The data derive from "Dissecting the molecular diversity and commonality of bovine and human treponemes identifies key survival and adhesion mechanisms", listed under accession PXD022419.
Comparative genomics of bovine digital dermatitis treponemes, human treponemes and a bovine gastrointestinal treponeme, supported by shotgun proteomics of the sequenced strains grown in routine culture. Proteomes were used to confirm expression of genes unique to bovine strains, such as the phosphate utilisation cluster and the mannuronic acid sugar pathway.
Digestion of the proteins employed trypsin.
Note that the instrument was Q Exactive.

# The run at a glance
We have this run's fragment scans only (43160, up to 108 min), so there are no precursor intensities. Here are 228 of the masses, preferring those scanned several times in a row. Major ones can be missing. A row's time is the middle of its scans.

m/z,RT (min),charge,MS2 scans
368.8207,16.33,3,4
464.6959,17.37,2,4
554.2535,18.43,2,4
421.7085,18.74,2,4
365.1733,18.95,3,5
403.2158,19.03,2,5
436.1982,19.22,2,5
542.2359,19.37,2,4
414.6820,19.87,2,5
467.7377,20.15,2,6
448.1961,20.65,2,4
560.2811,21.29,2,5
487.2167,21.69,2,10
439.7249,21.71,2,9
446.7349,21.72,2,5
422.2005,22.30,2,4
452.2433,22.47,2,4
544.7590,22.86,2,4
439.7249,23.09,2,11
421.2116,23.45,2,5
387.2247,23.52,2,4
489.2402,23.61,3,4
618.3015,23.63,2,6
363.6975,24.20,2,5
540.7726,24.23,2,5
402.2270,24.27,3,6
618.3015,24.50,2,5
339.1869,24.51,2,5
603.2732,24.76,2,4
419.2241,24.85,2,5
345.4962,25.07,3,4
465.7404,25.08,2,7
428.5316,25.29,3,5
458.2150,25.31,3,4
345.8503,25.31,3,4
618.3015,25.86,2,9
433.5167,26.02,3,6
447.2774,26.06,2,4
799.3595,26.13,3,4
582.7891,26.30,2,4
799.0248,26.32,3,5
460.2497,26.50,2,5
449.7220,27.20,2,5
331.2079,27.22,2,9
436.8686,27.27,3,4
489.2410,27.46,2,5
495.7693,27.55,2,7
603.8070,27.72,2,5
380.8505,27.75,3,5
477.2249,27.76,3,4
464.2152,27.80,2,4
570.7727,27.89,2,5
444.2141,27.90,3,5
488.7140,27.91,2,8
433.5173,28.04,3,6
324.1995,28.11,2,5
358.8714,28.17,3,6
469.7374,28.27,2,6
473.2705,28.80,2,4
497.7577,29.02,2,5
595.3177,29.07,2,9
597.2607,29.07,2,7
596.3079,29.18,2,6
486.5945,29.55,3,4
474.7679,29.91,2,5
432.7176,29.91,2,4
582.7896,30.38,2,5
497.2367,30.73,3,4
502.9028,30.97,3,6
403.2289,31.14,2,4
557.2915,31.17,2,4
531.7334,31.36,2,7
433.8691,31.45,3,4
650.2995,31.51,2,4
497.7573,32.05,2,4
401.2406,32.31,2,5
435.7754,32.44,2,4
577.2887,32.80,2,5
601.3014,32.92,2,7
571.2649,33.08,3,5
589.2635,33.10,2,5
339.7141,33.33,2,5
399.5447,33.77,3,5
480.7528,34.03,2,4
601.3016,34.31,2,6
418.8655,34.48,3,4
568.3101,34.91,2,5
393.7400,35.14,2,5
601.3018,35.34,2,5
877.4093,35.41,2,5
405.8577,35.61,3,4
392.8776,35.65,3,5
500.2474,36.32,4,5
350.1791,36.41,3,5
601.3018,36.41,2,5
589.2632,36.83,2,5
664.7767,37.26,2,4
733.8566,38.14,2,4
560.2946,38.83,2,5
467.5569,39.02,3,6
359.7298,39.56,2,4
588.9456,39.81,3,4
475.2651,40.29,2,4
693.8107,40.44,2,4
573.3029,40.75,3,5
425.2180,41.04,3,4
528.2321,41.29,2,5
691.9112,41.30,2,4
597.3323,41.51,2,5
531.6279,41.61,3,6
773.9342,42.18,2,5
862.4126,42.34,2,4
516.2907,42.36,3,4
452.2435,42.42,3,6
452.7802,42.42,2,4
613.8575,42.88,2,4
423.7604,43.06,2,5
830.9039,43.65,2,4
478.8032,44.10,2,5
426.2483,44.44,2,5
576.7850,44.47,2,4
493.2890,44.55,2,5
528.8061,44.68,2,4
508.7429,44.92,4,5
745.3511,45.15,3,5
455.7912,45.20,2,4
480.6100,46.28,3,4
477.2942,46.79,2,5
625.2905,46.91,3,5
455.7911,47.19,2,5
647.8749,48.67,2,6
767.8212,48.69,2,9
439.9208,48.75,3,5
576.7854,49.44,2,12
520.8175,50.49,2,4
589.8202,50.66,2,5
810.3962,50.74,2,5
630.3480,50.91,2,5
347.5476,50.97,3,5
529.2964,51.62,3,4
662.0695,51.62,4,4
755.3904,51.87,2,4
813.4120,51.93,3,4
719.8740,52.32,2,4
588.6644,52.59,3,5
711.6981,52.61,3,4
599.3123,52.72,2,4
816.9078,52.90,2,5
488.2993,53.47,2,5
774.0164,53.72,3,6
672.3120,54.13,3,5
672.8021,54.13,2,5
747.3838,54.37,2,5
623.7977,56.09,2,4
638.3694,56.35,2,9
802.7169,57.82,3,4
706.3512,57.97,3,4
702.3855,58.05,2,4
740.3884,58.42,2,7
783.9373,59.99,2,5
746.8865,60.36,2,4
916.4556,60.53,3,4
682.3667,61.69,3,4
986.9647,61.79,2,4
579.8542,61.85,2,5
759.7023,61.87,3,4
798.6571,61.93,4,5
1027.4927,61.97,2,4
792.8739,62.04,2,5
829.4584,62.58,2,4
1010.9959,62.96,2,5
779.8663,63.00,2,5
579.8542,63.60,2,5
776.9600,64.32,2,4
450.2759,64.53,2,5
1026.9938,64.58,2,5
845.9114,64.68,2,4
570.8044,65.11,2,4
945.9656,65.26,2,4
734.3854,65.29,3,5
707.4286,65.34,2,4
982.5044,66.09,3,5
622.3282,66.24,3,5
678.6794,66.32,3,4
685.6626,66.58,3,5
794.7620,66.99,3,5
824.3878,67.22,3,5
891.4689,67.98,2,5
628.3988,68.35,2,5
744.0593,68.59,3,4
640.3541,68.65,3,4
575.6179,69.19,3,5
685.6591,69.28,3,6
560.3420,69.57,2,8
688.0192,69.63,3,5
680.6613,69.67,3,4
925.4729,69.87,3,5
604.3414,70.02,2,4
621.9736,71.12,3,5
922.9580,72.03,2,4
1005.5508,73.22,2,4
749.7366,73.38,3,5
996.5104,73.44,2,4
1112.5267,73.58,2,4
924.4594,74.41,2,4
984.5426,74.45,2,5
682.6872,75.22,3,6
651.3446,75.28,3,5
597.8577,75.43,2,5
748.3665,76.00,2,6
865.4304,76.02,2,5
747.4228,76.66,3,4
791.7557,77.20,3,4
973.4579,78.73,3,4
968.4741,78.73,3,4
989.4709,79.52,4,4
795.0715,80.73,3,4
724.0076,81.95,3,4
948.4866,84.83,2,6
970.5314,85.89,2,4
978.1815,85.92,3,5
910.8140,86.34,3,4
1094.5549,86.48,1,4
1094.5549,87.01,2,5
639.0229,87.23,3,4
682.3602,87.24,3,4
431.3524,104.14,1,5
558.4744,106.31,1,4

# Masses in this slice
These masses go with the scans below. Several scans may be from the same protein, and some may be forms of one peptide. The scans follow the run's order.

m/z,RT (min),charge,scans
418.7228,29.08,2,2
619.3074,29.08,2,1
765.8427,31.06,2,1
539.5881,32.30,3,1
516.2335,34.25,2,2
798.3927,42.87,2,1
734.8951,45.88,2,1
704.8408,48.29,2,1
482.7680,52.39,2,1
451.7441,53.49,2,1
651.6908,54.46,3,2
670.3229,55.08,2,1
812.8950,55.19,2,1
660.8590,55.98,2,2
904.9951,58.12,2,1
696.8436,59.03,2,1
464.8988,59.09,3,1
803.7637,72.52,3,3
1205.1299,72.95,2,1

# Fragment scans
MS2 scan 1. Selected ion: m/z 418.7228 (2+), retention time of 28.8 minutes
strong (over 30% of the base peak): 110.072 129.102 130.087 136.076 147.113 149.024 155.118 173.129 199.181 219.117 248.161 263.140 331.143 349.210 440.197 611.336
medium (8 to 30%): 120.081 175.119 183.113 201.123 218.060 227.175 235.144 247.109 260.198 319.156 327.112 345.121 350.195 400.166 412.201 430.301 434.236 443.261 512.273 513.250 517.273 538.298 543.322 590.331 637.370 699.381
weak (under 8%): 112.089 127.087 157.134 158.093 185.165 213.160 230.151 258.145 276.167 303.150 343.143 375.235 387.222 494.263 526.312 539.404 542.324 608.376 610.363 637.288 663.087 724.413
Likeliest peptide: M(ox)VC(cam)GLIK (confidence 65%) / another sequence or form (confidence 35%)
Protein: Superoxide dismutase [Cu-Zn] (sodC, S5ZKF1, Treponema pedis), if the peptide is right
Ions assigned:
- 129.10: y1-H2O
- 130.09: y1-NH3
- 147.11: y1
- 183.11: b2-CH4SO
- 219.12: a2
- 247.11: b2
- 260.20: y2
- 331.14: int(C(cam)GL)
- 343.14: b3-CH4SO
- 400.17: b4-CH4SO
- 430.30: y4
- 513.25: b5-CH4SO
- 590.33: y5

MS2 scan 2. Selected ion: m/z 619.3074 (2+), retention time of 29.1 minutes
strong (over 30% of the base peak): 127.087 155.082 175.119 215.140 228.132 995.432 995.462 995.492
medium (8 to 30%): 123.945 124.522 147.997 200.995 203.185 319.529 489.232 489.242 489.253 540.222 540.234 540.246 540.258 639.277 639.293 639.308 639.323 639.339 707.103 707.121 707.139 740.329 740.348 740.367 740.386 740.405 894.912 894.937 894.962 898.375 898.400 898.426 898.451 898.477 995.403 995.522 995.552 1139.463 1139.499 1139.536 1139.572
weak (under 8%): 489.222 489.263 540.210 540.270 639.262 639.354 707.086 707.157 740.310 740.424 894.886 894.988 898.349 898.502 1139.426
Likeliest peptide: IEPGTTVSYDR (confidence 99%)
Protein: Alanine racemase (alr, S5ZX28, Treponema pedis)
Ions assigned:
- 175.12: y1
- 215.14: a2
- 489.24: y9-H2O 2+
- 540.25: y4
- 639.31: y5
- 740.35: y6
- 898.43: y8
- 995.49: y9

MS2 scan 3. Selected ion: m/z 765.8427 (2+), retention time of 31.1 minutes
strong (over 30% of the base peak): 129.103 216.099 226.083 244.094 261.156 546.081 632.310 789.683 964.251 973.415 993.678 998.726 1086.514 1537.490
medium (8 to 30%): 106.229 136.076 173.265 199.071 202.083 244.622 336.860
Likeliest peptide: NENSITTSMEYNK (confidence 90%)
Protein: Urocanate hydratase (hutU, S5ZXF6, Treponema pedis)
Ions assigned:
- 129.10: y1-H2O
- 136.08: Y immonium
- 202.08: int(NS)
- 216.10: a2
- 226.08: b2-H2O
- 244.09: b2
- 261.16: y2
- 973.42: y8
- 1086.51: y9

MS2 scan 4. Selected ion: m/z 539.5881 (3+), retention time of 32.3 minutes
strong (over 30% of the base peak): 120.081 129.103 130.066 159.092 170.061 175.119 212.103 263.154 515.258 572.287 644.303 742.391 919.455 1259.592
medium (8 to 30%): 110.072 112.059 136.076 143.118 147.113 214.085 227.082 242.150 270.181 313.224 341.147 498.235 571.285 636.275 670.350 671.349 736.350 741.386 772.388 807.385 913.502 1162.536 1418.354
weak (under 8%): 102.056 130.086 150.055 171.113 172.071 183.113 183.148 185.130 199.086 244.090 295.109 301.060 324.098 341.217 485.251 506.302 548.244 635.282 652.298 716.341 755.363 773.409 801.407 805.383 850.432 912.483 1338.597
Likeliest peptide: WGNPNEFKEPNER (confidence 99%)
Protein: Alkyl-dihydroxyacetonephosphate synthase (TPE_0629, S5ZSQ1, Treponema pedis)
Ions assigned:
- 120.08: F immonium
- 159.09: W immonium
- 175.12: y1
- 498.24: y4-NH3
- 515.26: y4
- 644.30: y5
- 755.36: y6-NH3
- 772.39: y6
- 919.46: y7
- 1162.54: y9
- 1259.59: y10

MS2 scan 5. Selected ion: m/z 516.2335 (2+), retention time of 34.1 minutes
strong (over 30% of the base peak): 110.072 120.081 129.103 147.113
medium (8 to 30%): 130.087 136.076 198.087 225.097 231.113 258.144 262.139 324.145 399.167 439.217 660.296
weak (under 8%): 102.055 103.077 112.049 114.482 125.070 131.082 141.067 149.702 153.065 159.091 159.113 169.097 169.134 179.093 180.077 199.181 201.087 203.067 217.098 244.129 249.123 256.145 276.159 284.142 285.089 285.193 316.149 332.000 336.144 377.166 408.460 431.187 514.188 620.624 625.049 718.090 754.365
Likeliest peptide: HSFPWDDK (confidence 98%)
Protein: Superoxide dismutase [Cu-Zn] (sodC, S5ZKF1, Treponema pedis)
Ions assigned:
- 110.07: H immonium
- 120.08: F immonium
- 129.10: y1-H2O
- 130.09: y1-NH3
- 147.11: y1
- 159.09: W immonium
- 225.10: b2
- 244.13: y2-H2O
- 262.14: y2
- 377.17: y3
- 399.17: int(PWD)
- 514.19: int(PWDD)
- 660.30: y5

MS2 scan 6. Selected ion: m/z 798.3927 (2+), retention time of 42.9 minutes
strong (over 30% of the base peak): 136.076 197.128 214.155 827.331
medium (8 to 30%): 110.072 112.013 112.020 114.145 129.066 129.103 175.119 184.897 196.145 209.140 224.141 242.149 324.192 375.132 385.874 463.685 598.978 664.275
Likeliest peptide: QIVSLVEYC(cam)NENK (confidence 90%)
Protein: Alkyl-dihydroxyacetonephosphate synthase (TPE_0629, S5ZSQ1, Treponema pedis)
Ions assigned:
- 129.10: y1-H2O
- 136.08: Y immonium
- 214.16: a2
- 224.14: b2-H2O
- 242.15: b2
- 324.19: b3-NH3
- 664.28: y5
- 827.33: y6

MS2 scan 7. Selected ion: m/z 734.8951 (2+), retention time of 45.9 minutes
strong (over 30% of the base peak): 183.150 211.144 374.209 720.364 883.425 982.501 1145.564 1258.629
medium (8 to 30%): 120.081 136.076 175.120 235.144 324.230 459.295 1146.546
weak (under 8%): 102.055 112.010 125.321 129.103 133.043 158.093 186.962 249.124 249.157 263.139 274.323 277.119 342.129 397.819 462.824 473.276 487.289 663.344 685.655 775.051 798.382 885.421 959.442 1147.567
Likeliest peptide: IPLYVYGGGSSVTR (confidence 99%)
Protein: Alkyl-dihydroxyacetonephosphate synthase (TPE_0629, S5ZSQ1, Treponema pedis)
Ions assigned:
- 136.08: Y immonium
- 158.09: y1-NH3
- 175.12: y1
- 183.15: a2
- 211.14: b2
- 235.14: int(YV-CO)
- 263.14: int(YV)
- 324.23: b3
- 374.21: int(PLY)
- 459.30: a4
- 473.28: int(PLYV)
- 487.29: b4
- 663.34: y7
- 720.36: y8
- 883.43: y9
- 982.50: y10
- 1145.56: y11
- 1258.63: y12

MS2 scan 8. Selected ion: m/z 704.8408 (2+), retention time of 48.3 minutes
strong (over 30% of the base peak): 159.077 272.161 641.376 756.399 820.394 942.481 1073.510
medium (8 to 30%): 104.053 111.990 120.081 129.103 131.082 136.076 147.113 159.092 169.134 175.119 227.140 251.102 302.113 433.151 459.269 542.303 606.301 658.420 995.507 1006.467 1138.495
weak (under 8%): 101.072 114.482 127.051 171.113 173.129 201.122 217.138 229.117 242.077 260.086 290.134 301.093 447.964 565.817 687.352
Likeliest peptide: SAIMWDVM(ox)GGVAR (confidence 99%)
Protein: Urocanate hydratase (hutU, S5ZXF6, Treponema pedis)
Ions assigned:
- 104.05: M immonium
- 131.08: a2
- 159.08: b2
- 159.09: W immonium
- 175.12: y1
- 272.16: b3
- 433.15: int(MWD)
- 459.27: y5
- 542.30: y6-CH4SO
- 606.30: y6
- 641.38: y7-CH4SO
- 756.40: y8-CH4SO
- 820.39: y8
- 942.48: y9-CH4SO
- 1006.47: y9

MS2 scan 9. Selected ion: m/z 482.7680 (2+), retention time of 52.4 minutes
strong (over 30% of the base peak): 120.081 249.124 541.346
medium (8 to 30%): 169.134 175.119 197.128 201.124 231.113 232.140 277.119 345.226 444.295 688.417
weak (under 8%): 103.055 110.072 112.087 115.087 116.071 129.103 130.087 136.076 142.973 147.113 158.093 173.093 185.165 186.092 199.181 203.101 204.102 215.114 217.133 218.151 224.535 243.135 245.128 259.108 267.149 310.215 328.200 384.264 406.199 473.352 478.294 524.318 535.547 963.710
Likeliest peptide: EFFPVIGR (confidence 99%)
Protein: Alanine racemase (alr, S5ZX28, Treponema pedis)
Ions assigned:
- 112.09: R-NH3 immonium
- 120.08: F immonium
- 158.09: y1-NH3
- 169.13: int(PV-CO)
- 175.12: y1
- 197.13: int(PV)
- 215.11: y2-NH3
- 217.13: int(FP-CO)
- 232.14: y2
- 245.13: int(FP)
- 249.12: a2
- 259.11: b2-H2O
- 277.12: b2
- 310.22: int(PVI)
- 328.20: y3-NH3
- 345.23: y3
- 444.30: y4
- 524.32: y5-NH3
- 541.35: y5
- 688.42: y6

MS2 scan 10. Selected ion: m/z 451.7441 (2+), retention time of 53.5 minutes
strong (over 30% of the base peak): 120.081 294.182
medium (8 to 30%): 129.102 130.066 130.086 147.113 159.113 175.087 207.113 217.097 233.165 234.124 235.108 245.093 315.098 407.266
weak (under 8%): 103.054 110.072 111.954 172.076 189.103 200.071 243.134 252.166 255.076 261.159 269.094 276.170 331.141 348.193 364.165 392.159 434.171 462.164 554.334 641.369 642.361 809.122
Likeliest peptide: NFSFIFK (confidence 99%)
Protein: Alkyl-dihydroxyacetonephosphate synthase (TPE_0629, S5ZSQ1, Treponema pedis)
Ions assigned:
- 120.08: F immonium
- 129.10: y1-H2O
- 130.09: y1-NH3
- 147.11: y1
- 207.11: int(FS-CO)
- 217.10: int(FS-H2O)
- 233.17: int(FI-CO)
- 234.12: a2
- 235.11: int(FS)
- 245.09: b2-NH3
- 261.16: int(FI)
- 276.17: y2-H2O
- 294.18: y2
- 331.14: b3-H2O
- 348.19: int(SFI)
- 407.27: y3
- 554.33: y4
- 641.37: y5

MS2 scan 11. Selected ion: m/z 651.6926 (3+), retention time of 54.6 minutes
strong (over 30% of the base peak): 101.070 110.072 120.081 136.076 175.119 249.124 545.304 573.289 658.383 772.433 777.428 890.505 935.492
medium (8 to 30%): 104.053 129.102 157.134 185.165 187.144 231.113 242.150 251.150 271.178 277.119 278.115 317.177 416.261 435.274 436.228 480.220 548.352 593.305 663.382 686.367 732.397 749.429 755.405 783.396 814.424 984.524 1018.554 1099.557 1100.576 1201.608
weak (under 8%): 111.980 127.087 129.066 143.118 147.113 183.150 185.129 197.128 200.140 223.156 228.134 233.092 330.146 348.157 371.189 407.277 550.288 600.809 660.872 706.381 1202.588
Likeliest peptide: AIIHLDNLQYNIEQIR (confidence 99%)
Protein: Alanine racemase (alr, S5ZX28, Treponema pedis)
Ions assigned:
- 101.07: Q immonium
- 110.07: H immonium
- 136.08: Y immonium
- 157.13: a2
- 175.12: y1
- 185.13: b2
- 200.14: int(NL-CO)
- 223.16: int(IH-CO)
- 228.13: int(NL)
- 242.15: int(LQ)
- 251.15: int(IH)
- 271.18: y2-NH3
- 278.12: int(YN)
- 407.28: a4
- 416.26: y3
- 435.27: b4
- 480.22: int(HLDN)
- 545.30: y4
- 548.35: b5
- 658.38: y5
- 663.38: b6
- 749.43: a7
- 755.41: y6-NH3
- 772.43: y6
- 777.43: b7
- 890.51: b8
- 935.49: y7
- 1018.55: b9

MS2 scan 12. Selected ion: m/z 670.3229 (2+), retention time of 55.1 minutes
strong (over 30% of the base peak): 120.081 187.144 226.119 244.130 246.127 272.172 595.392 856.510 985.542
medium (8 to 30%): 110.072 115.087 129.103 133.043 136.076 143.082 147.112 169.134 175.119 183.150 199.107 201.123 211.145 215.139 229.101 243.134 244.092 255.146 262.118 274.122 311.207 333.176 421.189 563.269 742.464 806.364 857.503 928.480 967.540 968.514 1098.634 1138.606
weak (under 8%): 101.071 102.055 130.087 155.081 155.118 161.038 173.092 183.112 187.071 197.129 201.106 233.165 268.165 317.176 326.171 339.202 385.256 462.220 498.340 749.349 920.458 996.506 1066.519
Likeliest peptide: C(cam)LFLGWTEGEK (confidence 99%)
Protein: Alkyl-dihydroxyacetonephosphate synthase (TPE_0629, S5ZSQ1, Treponema pedis)
Ions assigned:
- 102.06: E immonium
- 120.08: F immonium
- 129.10: y1-H2O
- 130.09: y1-NH3
- 133.04: a1
- 147.11: y1
- 246.13: a2
- 274.12: b2
- 333.18: y3
- 421.19: b3
- 462.22: y4
- 563.27: y5
- 749.35: y6
- 806.36: y7
- 1066.52: y9

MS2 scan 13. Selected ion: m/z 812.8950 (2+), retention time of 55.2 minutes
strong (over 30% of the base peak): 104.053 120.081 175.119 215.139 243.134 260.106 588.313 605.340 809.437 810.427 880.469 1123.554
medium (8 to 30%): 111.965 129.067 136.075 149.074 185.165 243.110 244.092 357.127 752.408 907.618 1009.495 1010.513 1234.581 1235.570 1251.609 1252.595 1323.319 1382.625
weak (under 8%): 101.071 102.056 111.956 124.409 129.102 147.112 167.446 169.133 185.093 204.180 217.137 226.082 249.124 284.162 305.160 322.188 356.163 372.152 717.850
Likeliest peptide: EIMQNEAGFPSVFR (confidence 99%)
Protein: Alkyl-dihydroxyacetonephosphate synthase (TPE_0629, S5ZSQ1, Treponema pedis)
Ions assigned:
- 101.07: Q immonium
- 102.06: a1
- 104.05: M immonium
- 120.08: F immonium
- 129.07: int(AG)
- 175.12: y1
- 185.09: int(PS)
- 215.14: a2
- 226.08: int(NE-H2O)
- 243.11: int(QN)
- 243.13: b2
- 244.09: int(NE)
- 260.11: int(MQ)
- 284.16: int(PSV)
- 305.16: y2-NH3
- 322.19: y2
- 356.16: b3-H2O
- 372.15: int(QNE)
- 588.31: y5-NH3
- 605.34: y5
- 752.41: y6
- 809.44: y7
- 880.47: y8
- 1123.55: y10
- 1234.58: y11-NH3
- 1251.61: y11

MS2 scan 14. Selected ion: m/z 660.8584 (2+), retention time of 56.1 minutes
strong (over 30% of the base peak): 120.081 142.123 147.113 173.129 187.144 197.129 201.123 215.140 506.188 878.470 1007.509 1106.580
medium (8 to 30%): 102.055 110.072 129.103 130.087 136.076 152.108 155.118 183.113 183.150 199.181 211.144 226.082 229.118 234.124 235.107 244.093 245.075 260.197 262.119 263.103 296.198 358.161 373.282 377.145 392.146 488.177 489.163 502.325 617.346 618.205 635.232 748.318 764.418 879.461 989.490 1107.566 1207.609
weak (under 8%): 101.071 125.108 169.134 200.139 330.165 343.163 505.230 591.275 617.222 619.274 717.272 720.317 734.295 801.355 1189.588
Likeliest peptide: ITVENFDEILK (confidence 99%)
Protein: Thioredoxin, selenocysteine-containing (trx, S5ZKK5, Treponema pedis)
Ions assigned:
- 102.06: E immonium
- 120.08: F immonium
- 129.10: y1-H2O
- 130.09: y1-NH3
- 147.11: y1
- 173.13: int(TV-CO)
- 183.11: int(TV-H2O)
- 187.14: a2
- 197.13: b2-H2O
- 201.12: int(TV)
- 215.14: b2
- 226.08: int(EN-H2O)
- 229.12: int(VE)
- 234.12: int(NF-CO)
- 235.11: int(FD-CO)
- 244.09: int(EN)
- 260.20: y2
- 262.12: int(NF)
- 263.10: int(FD)
- 296.20: b3-H2O
- 330.17: int(TVE)
- 343.16: int(VEN)
- 358.16: int(DEI)
- 373.28: y3
- 377.15: int(NFD)
- 392.15: int(FDE)
- 502.33: y4
- 505.23: int(FDEI)
- 506.19: int(ENFD)
- 617.35: y5
- 764.42: y6
- 878.47: y7
- 989.49: y8-H2O
- 1007.51: y8
- 1106.58: y9
- 1207.61: y10

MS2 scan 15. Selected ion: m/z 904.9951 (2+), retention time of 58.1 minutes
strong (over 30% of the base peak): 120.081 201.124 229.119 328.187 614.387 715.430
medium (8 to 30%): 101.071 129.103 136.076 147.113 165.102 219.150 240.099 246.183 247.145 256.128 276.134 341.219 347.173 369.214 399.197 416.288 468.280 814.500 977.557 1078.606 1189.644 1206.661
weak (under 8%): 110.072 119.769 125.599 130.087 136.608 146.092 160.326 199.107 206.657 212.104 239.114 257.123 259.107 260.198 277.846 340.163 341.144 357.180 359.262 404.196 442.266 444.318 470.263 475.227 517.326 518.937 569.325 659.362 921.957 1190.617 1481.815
Likeliest peptide: DIVFQQTYVTPTGIVK (confidence 99%)
Protein: Alkyl-dihydroxyacetonephosphate synthase (TPE_0629, S5ZSQ1, Treponema pedis)
Ions assigned:
- 101.07: Q immonium
- 120.08: F immonium
- 129.10: y1-H2O
- 130.09: y1-NH3
- 136.08: Y immonium
- 147.11: y1
- 199.11: int(TP)
- 201.12: a2
- 219.15: int(VF-CO)
- 229.12: b2
- 246.18: y2
- 247.15: int(VF)
- 256.13: int(PTG)
- 257.12: int(QQ)
- 276.13: int(FQ)
- 328.19: b3
- 359.26: y3
- 369.21: int(PTGI)
- 416.29: y4
- 468.28: int(PTGIV)
- 517.33: y5
- 614.39: y6
- 659.36: y12-NH3 2+
- 715.43: y7
- 814.50: y8
- 977.56: y9
- 1078.61: y10
- 1189.64: y11-NH3
- 1206.66: y11
- 1481.82: y13

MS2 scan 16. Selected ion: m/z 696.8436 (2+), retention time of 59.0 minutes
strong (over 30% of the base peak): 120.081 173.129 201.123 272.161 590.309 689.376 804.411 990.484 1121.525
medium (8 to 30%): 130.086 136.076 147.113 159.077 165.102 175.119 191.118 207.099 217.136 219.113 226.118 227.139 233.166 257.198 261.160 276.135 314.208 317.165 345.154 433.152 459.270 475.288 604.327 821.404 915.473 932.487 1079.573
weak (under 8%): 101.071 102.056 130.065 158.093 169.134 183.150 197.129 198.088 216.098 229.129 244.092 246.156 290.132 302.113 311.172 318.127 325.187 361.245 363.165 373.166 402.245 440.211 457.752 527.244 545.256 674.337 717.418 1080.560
Relative to scan 8, this peptide measures about 15.99 Da lighter. Recurring here: scan 8's b2, b3, y1 and y5. Moved by the same mass: that scan's y6 to 590.31, y8 to 804.41, y9 to 990.48.
Likeliest peptide: SAIMWDVMGGVAR (confidence 99%)
Protein: Urocanate hydratase (hutU, S5ZXF6, Treponema pedis)
Ions assigned:
- 158.09: y1-NH3
- 159.08: b2
- 175.12: y1
- 229.13: y2-NH3
- 246.16: y2
- 272.16: b3
- 290.13: int(MW-CO)
- 302.11: int(WD)
- 318.13: int(MW)
- 402.25: y4
- 433.15: int(MWD)
- 459.27: y5
- 590.31: y6
- 689.38: y7
- 804.41: y8
- 990.48: y9
- 1121.53: y10
Likely co-fragmented peptide: SLIFQSLENTIK [z=2] - y1 147.11, b2 201.12, b3 314.21, y3 361.25, y4 475.29, y5 604.33, y6 717.42, y9 1079.57

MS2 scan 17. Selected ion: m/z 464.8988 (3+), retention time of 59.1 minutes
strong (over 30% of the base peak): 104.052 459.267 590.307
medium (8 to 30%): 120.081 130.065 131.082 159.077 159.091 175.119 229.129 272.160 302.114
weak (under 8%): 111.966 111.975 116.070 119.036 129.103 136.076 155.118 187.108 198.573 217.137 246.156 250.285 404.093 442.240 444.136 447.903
Same neutral mass as scan 16, at another charge and at about the same time. The peaks in common include scan 16's b2, b3, y1, y2, y5 and y6.
Likeliest peptide: SAIMWDVMGGVAR (confidence 99%)
Protein: Urocanate hydratase (hutU, S5ZXF6, Treponema pedis)
Ions assigned:
- 104.05: M immonium
- 131.08: a2
- 159.08: b2
- 159.09: W immonium
- 175.12: y1
- 229.13: y2-NH3
- 246.16: y2
- 272.16: b3
- 302.11: int(WD)
- 442.24: y5-NH3
- 459.27: y5
- 590.31: y6

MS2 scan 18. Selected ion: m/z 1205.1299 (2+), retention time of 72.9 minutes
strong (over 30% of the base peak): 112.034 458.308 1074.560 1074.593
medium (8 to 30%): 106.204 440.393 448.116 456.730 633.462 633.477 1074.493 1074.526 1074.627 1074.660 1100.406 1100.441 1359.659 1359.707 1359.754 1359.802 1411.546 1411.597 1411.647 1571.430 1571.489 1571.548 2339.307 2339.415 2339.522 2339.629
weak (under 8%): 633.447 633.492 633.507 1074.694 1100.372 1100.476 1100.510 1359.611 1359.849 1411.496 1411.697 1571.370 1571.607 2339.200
Likeliest peptide: WTAENATYIATLPIGYADGLIR (confidence 60%) / another sequence or form (confidence 40%)
Protein: Alanine racemase (alr, S5ZX28, Treponema pedis), if the peptide is right
Ions assigned:
- 458.31: y4
- 1074.59: y10
- 1359.75: y13

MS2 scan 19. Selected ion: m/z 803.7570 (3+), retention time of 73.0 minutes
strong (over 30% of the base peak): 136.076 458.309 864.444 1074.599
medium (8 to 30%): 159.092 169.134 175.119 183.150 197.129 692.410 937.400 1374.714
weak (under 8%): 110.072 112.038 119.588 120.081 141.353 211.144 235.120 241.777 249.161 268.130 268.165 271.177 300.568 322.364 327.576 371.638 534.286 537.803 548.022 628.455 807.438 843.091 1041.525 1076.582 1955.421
Likeliest peptide: WTAENATYIATLPIGYADGLIR (confidence 90%)
Protein: Alanine racemase (alr, S5ZX28, Treponema pedis)
Ions assigned:
- 136.08: Y immonium
- 159.09: W immonium
- 175.12: y1
- 183.15: int(LP-CO)
- 211.14: int(LP)
- 268.17: int(PIG)
- 271.18: y2-NH3
- 458.31: y4
- 537.80: y10 2+
- 807.44: y7
- 864.44: y8
- 937.40: b8
- 1074.60: y10

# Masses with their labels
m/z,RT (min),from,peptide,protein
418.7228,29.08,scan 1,M(ox)VC(cam)GLIK (uncertain),"sodC, if the peptide is right"
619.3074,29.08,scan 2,IEPGTTVSYDR,alr
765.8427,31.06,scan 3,NENSITTSMEYNK,hutU
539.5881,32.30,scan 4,WGNPNEFKEPNER,Alkyl-dihydroxyacetonephosphate synthase (S5ZSQ1)
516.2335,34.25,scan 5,HSFPWDDK,sodC
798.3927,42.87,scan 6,QIVSLVEYC(cam)NENK,Alkyl-dihydroxyacetonephosphate synthase (S5ZSQ1)
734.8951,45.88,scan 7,IPLYVYGGGSSVTR,Alkyl-dihydroxyacetonephosphate synthase (S5ZSQ1)
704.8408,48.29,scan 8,SAIMWDVM(ox)GGVAR,hutU
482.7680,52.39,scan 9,EFFPVIGR,alr
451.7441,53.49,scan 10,NFSFIFK,Alkyl-dihydroxyacetonephosphate synthase (S5ZSQ1)
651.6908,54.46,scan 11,AIIHLDNLQYNIEQIR,alr
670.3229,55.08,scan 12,C(cam)LFLGWTEGEK,Alkyl-dihydroxyacetonephosphate synthase (S5ZSQ1)
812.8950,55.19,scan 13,EIMQNEAGFPSVFR,Alkyl-dihydroxyacetonephosphate synthase (S5ZSQ1)
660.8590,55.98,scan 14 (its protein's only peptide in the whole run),ITVENFDEILK,trx (rests on one peptide)
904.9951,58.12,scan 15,DIVFQQTYVTPTGIVK,Alkyl-dihydroxyacetonephosphate synthase (S5ZSQ1)
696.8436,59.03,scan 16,SAIMWDVMGGVAR,hutU
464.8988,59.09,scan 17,SAIMWDVMGGVAR,hutU
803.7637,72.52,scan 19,WTAENATYIATLPIGYADGLIR,alr
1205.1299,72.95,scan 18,WTAENATYIATLPIGYADGLIR (uncertain),"alr, if the peptide is right"

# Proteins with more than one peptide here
- Scans 2, 9, 11 and 19: 4 peptides of Alanine racemase (alr, S5ZX28, Treponema pedis). These scans cover residues 6-21, 257-267, 269-290 and 303-310 of its 379 residues. Scan 18 may belong here too.
- Scans 3, 8, 16 and 17: 2 peptides of Urocanate hydratase (hutU, S5ZXF6, Treponema pedis). These scans cover residues 616-628 and 634-646 of its 675 residues.
- Scans 4, 6, 7, 10, 12, 13 and 15: 7 peptides of Alkyl-dihydroxyacetonephosphate synthase (TPE_0629, S5ZSQ1, Treponema pedis). These scans cover residues 30-42, 136-162, 255-270, 314-320, 331-344 and 380-390 of its 585 residues.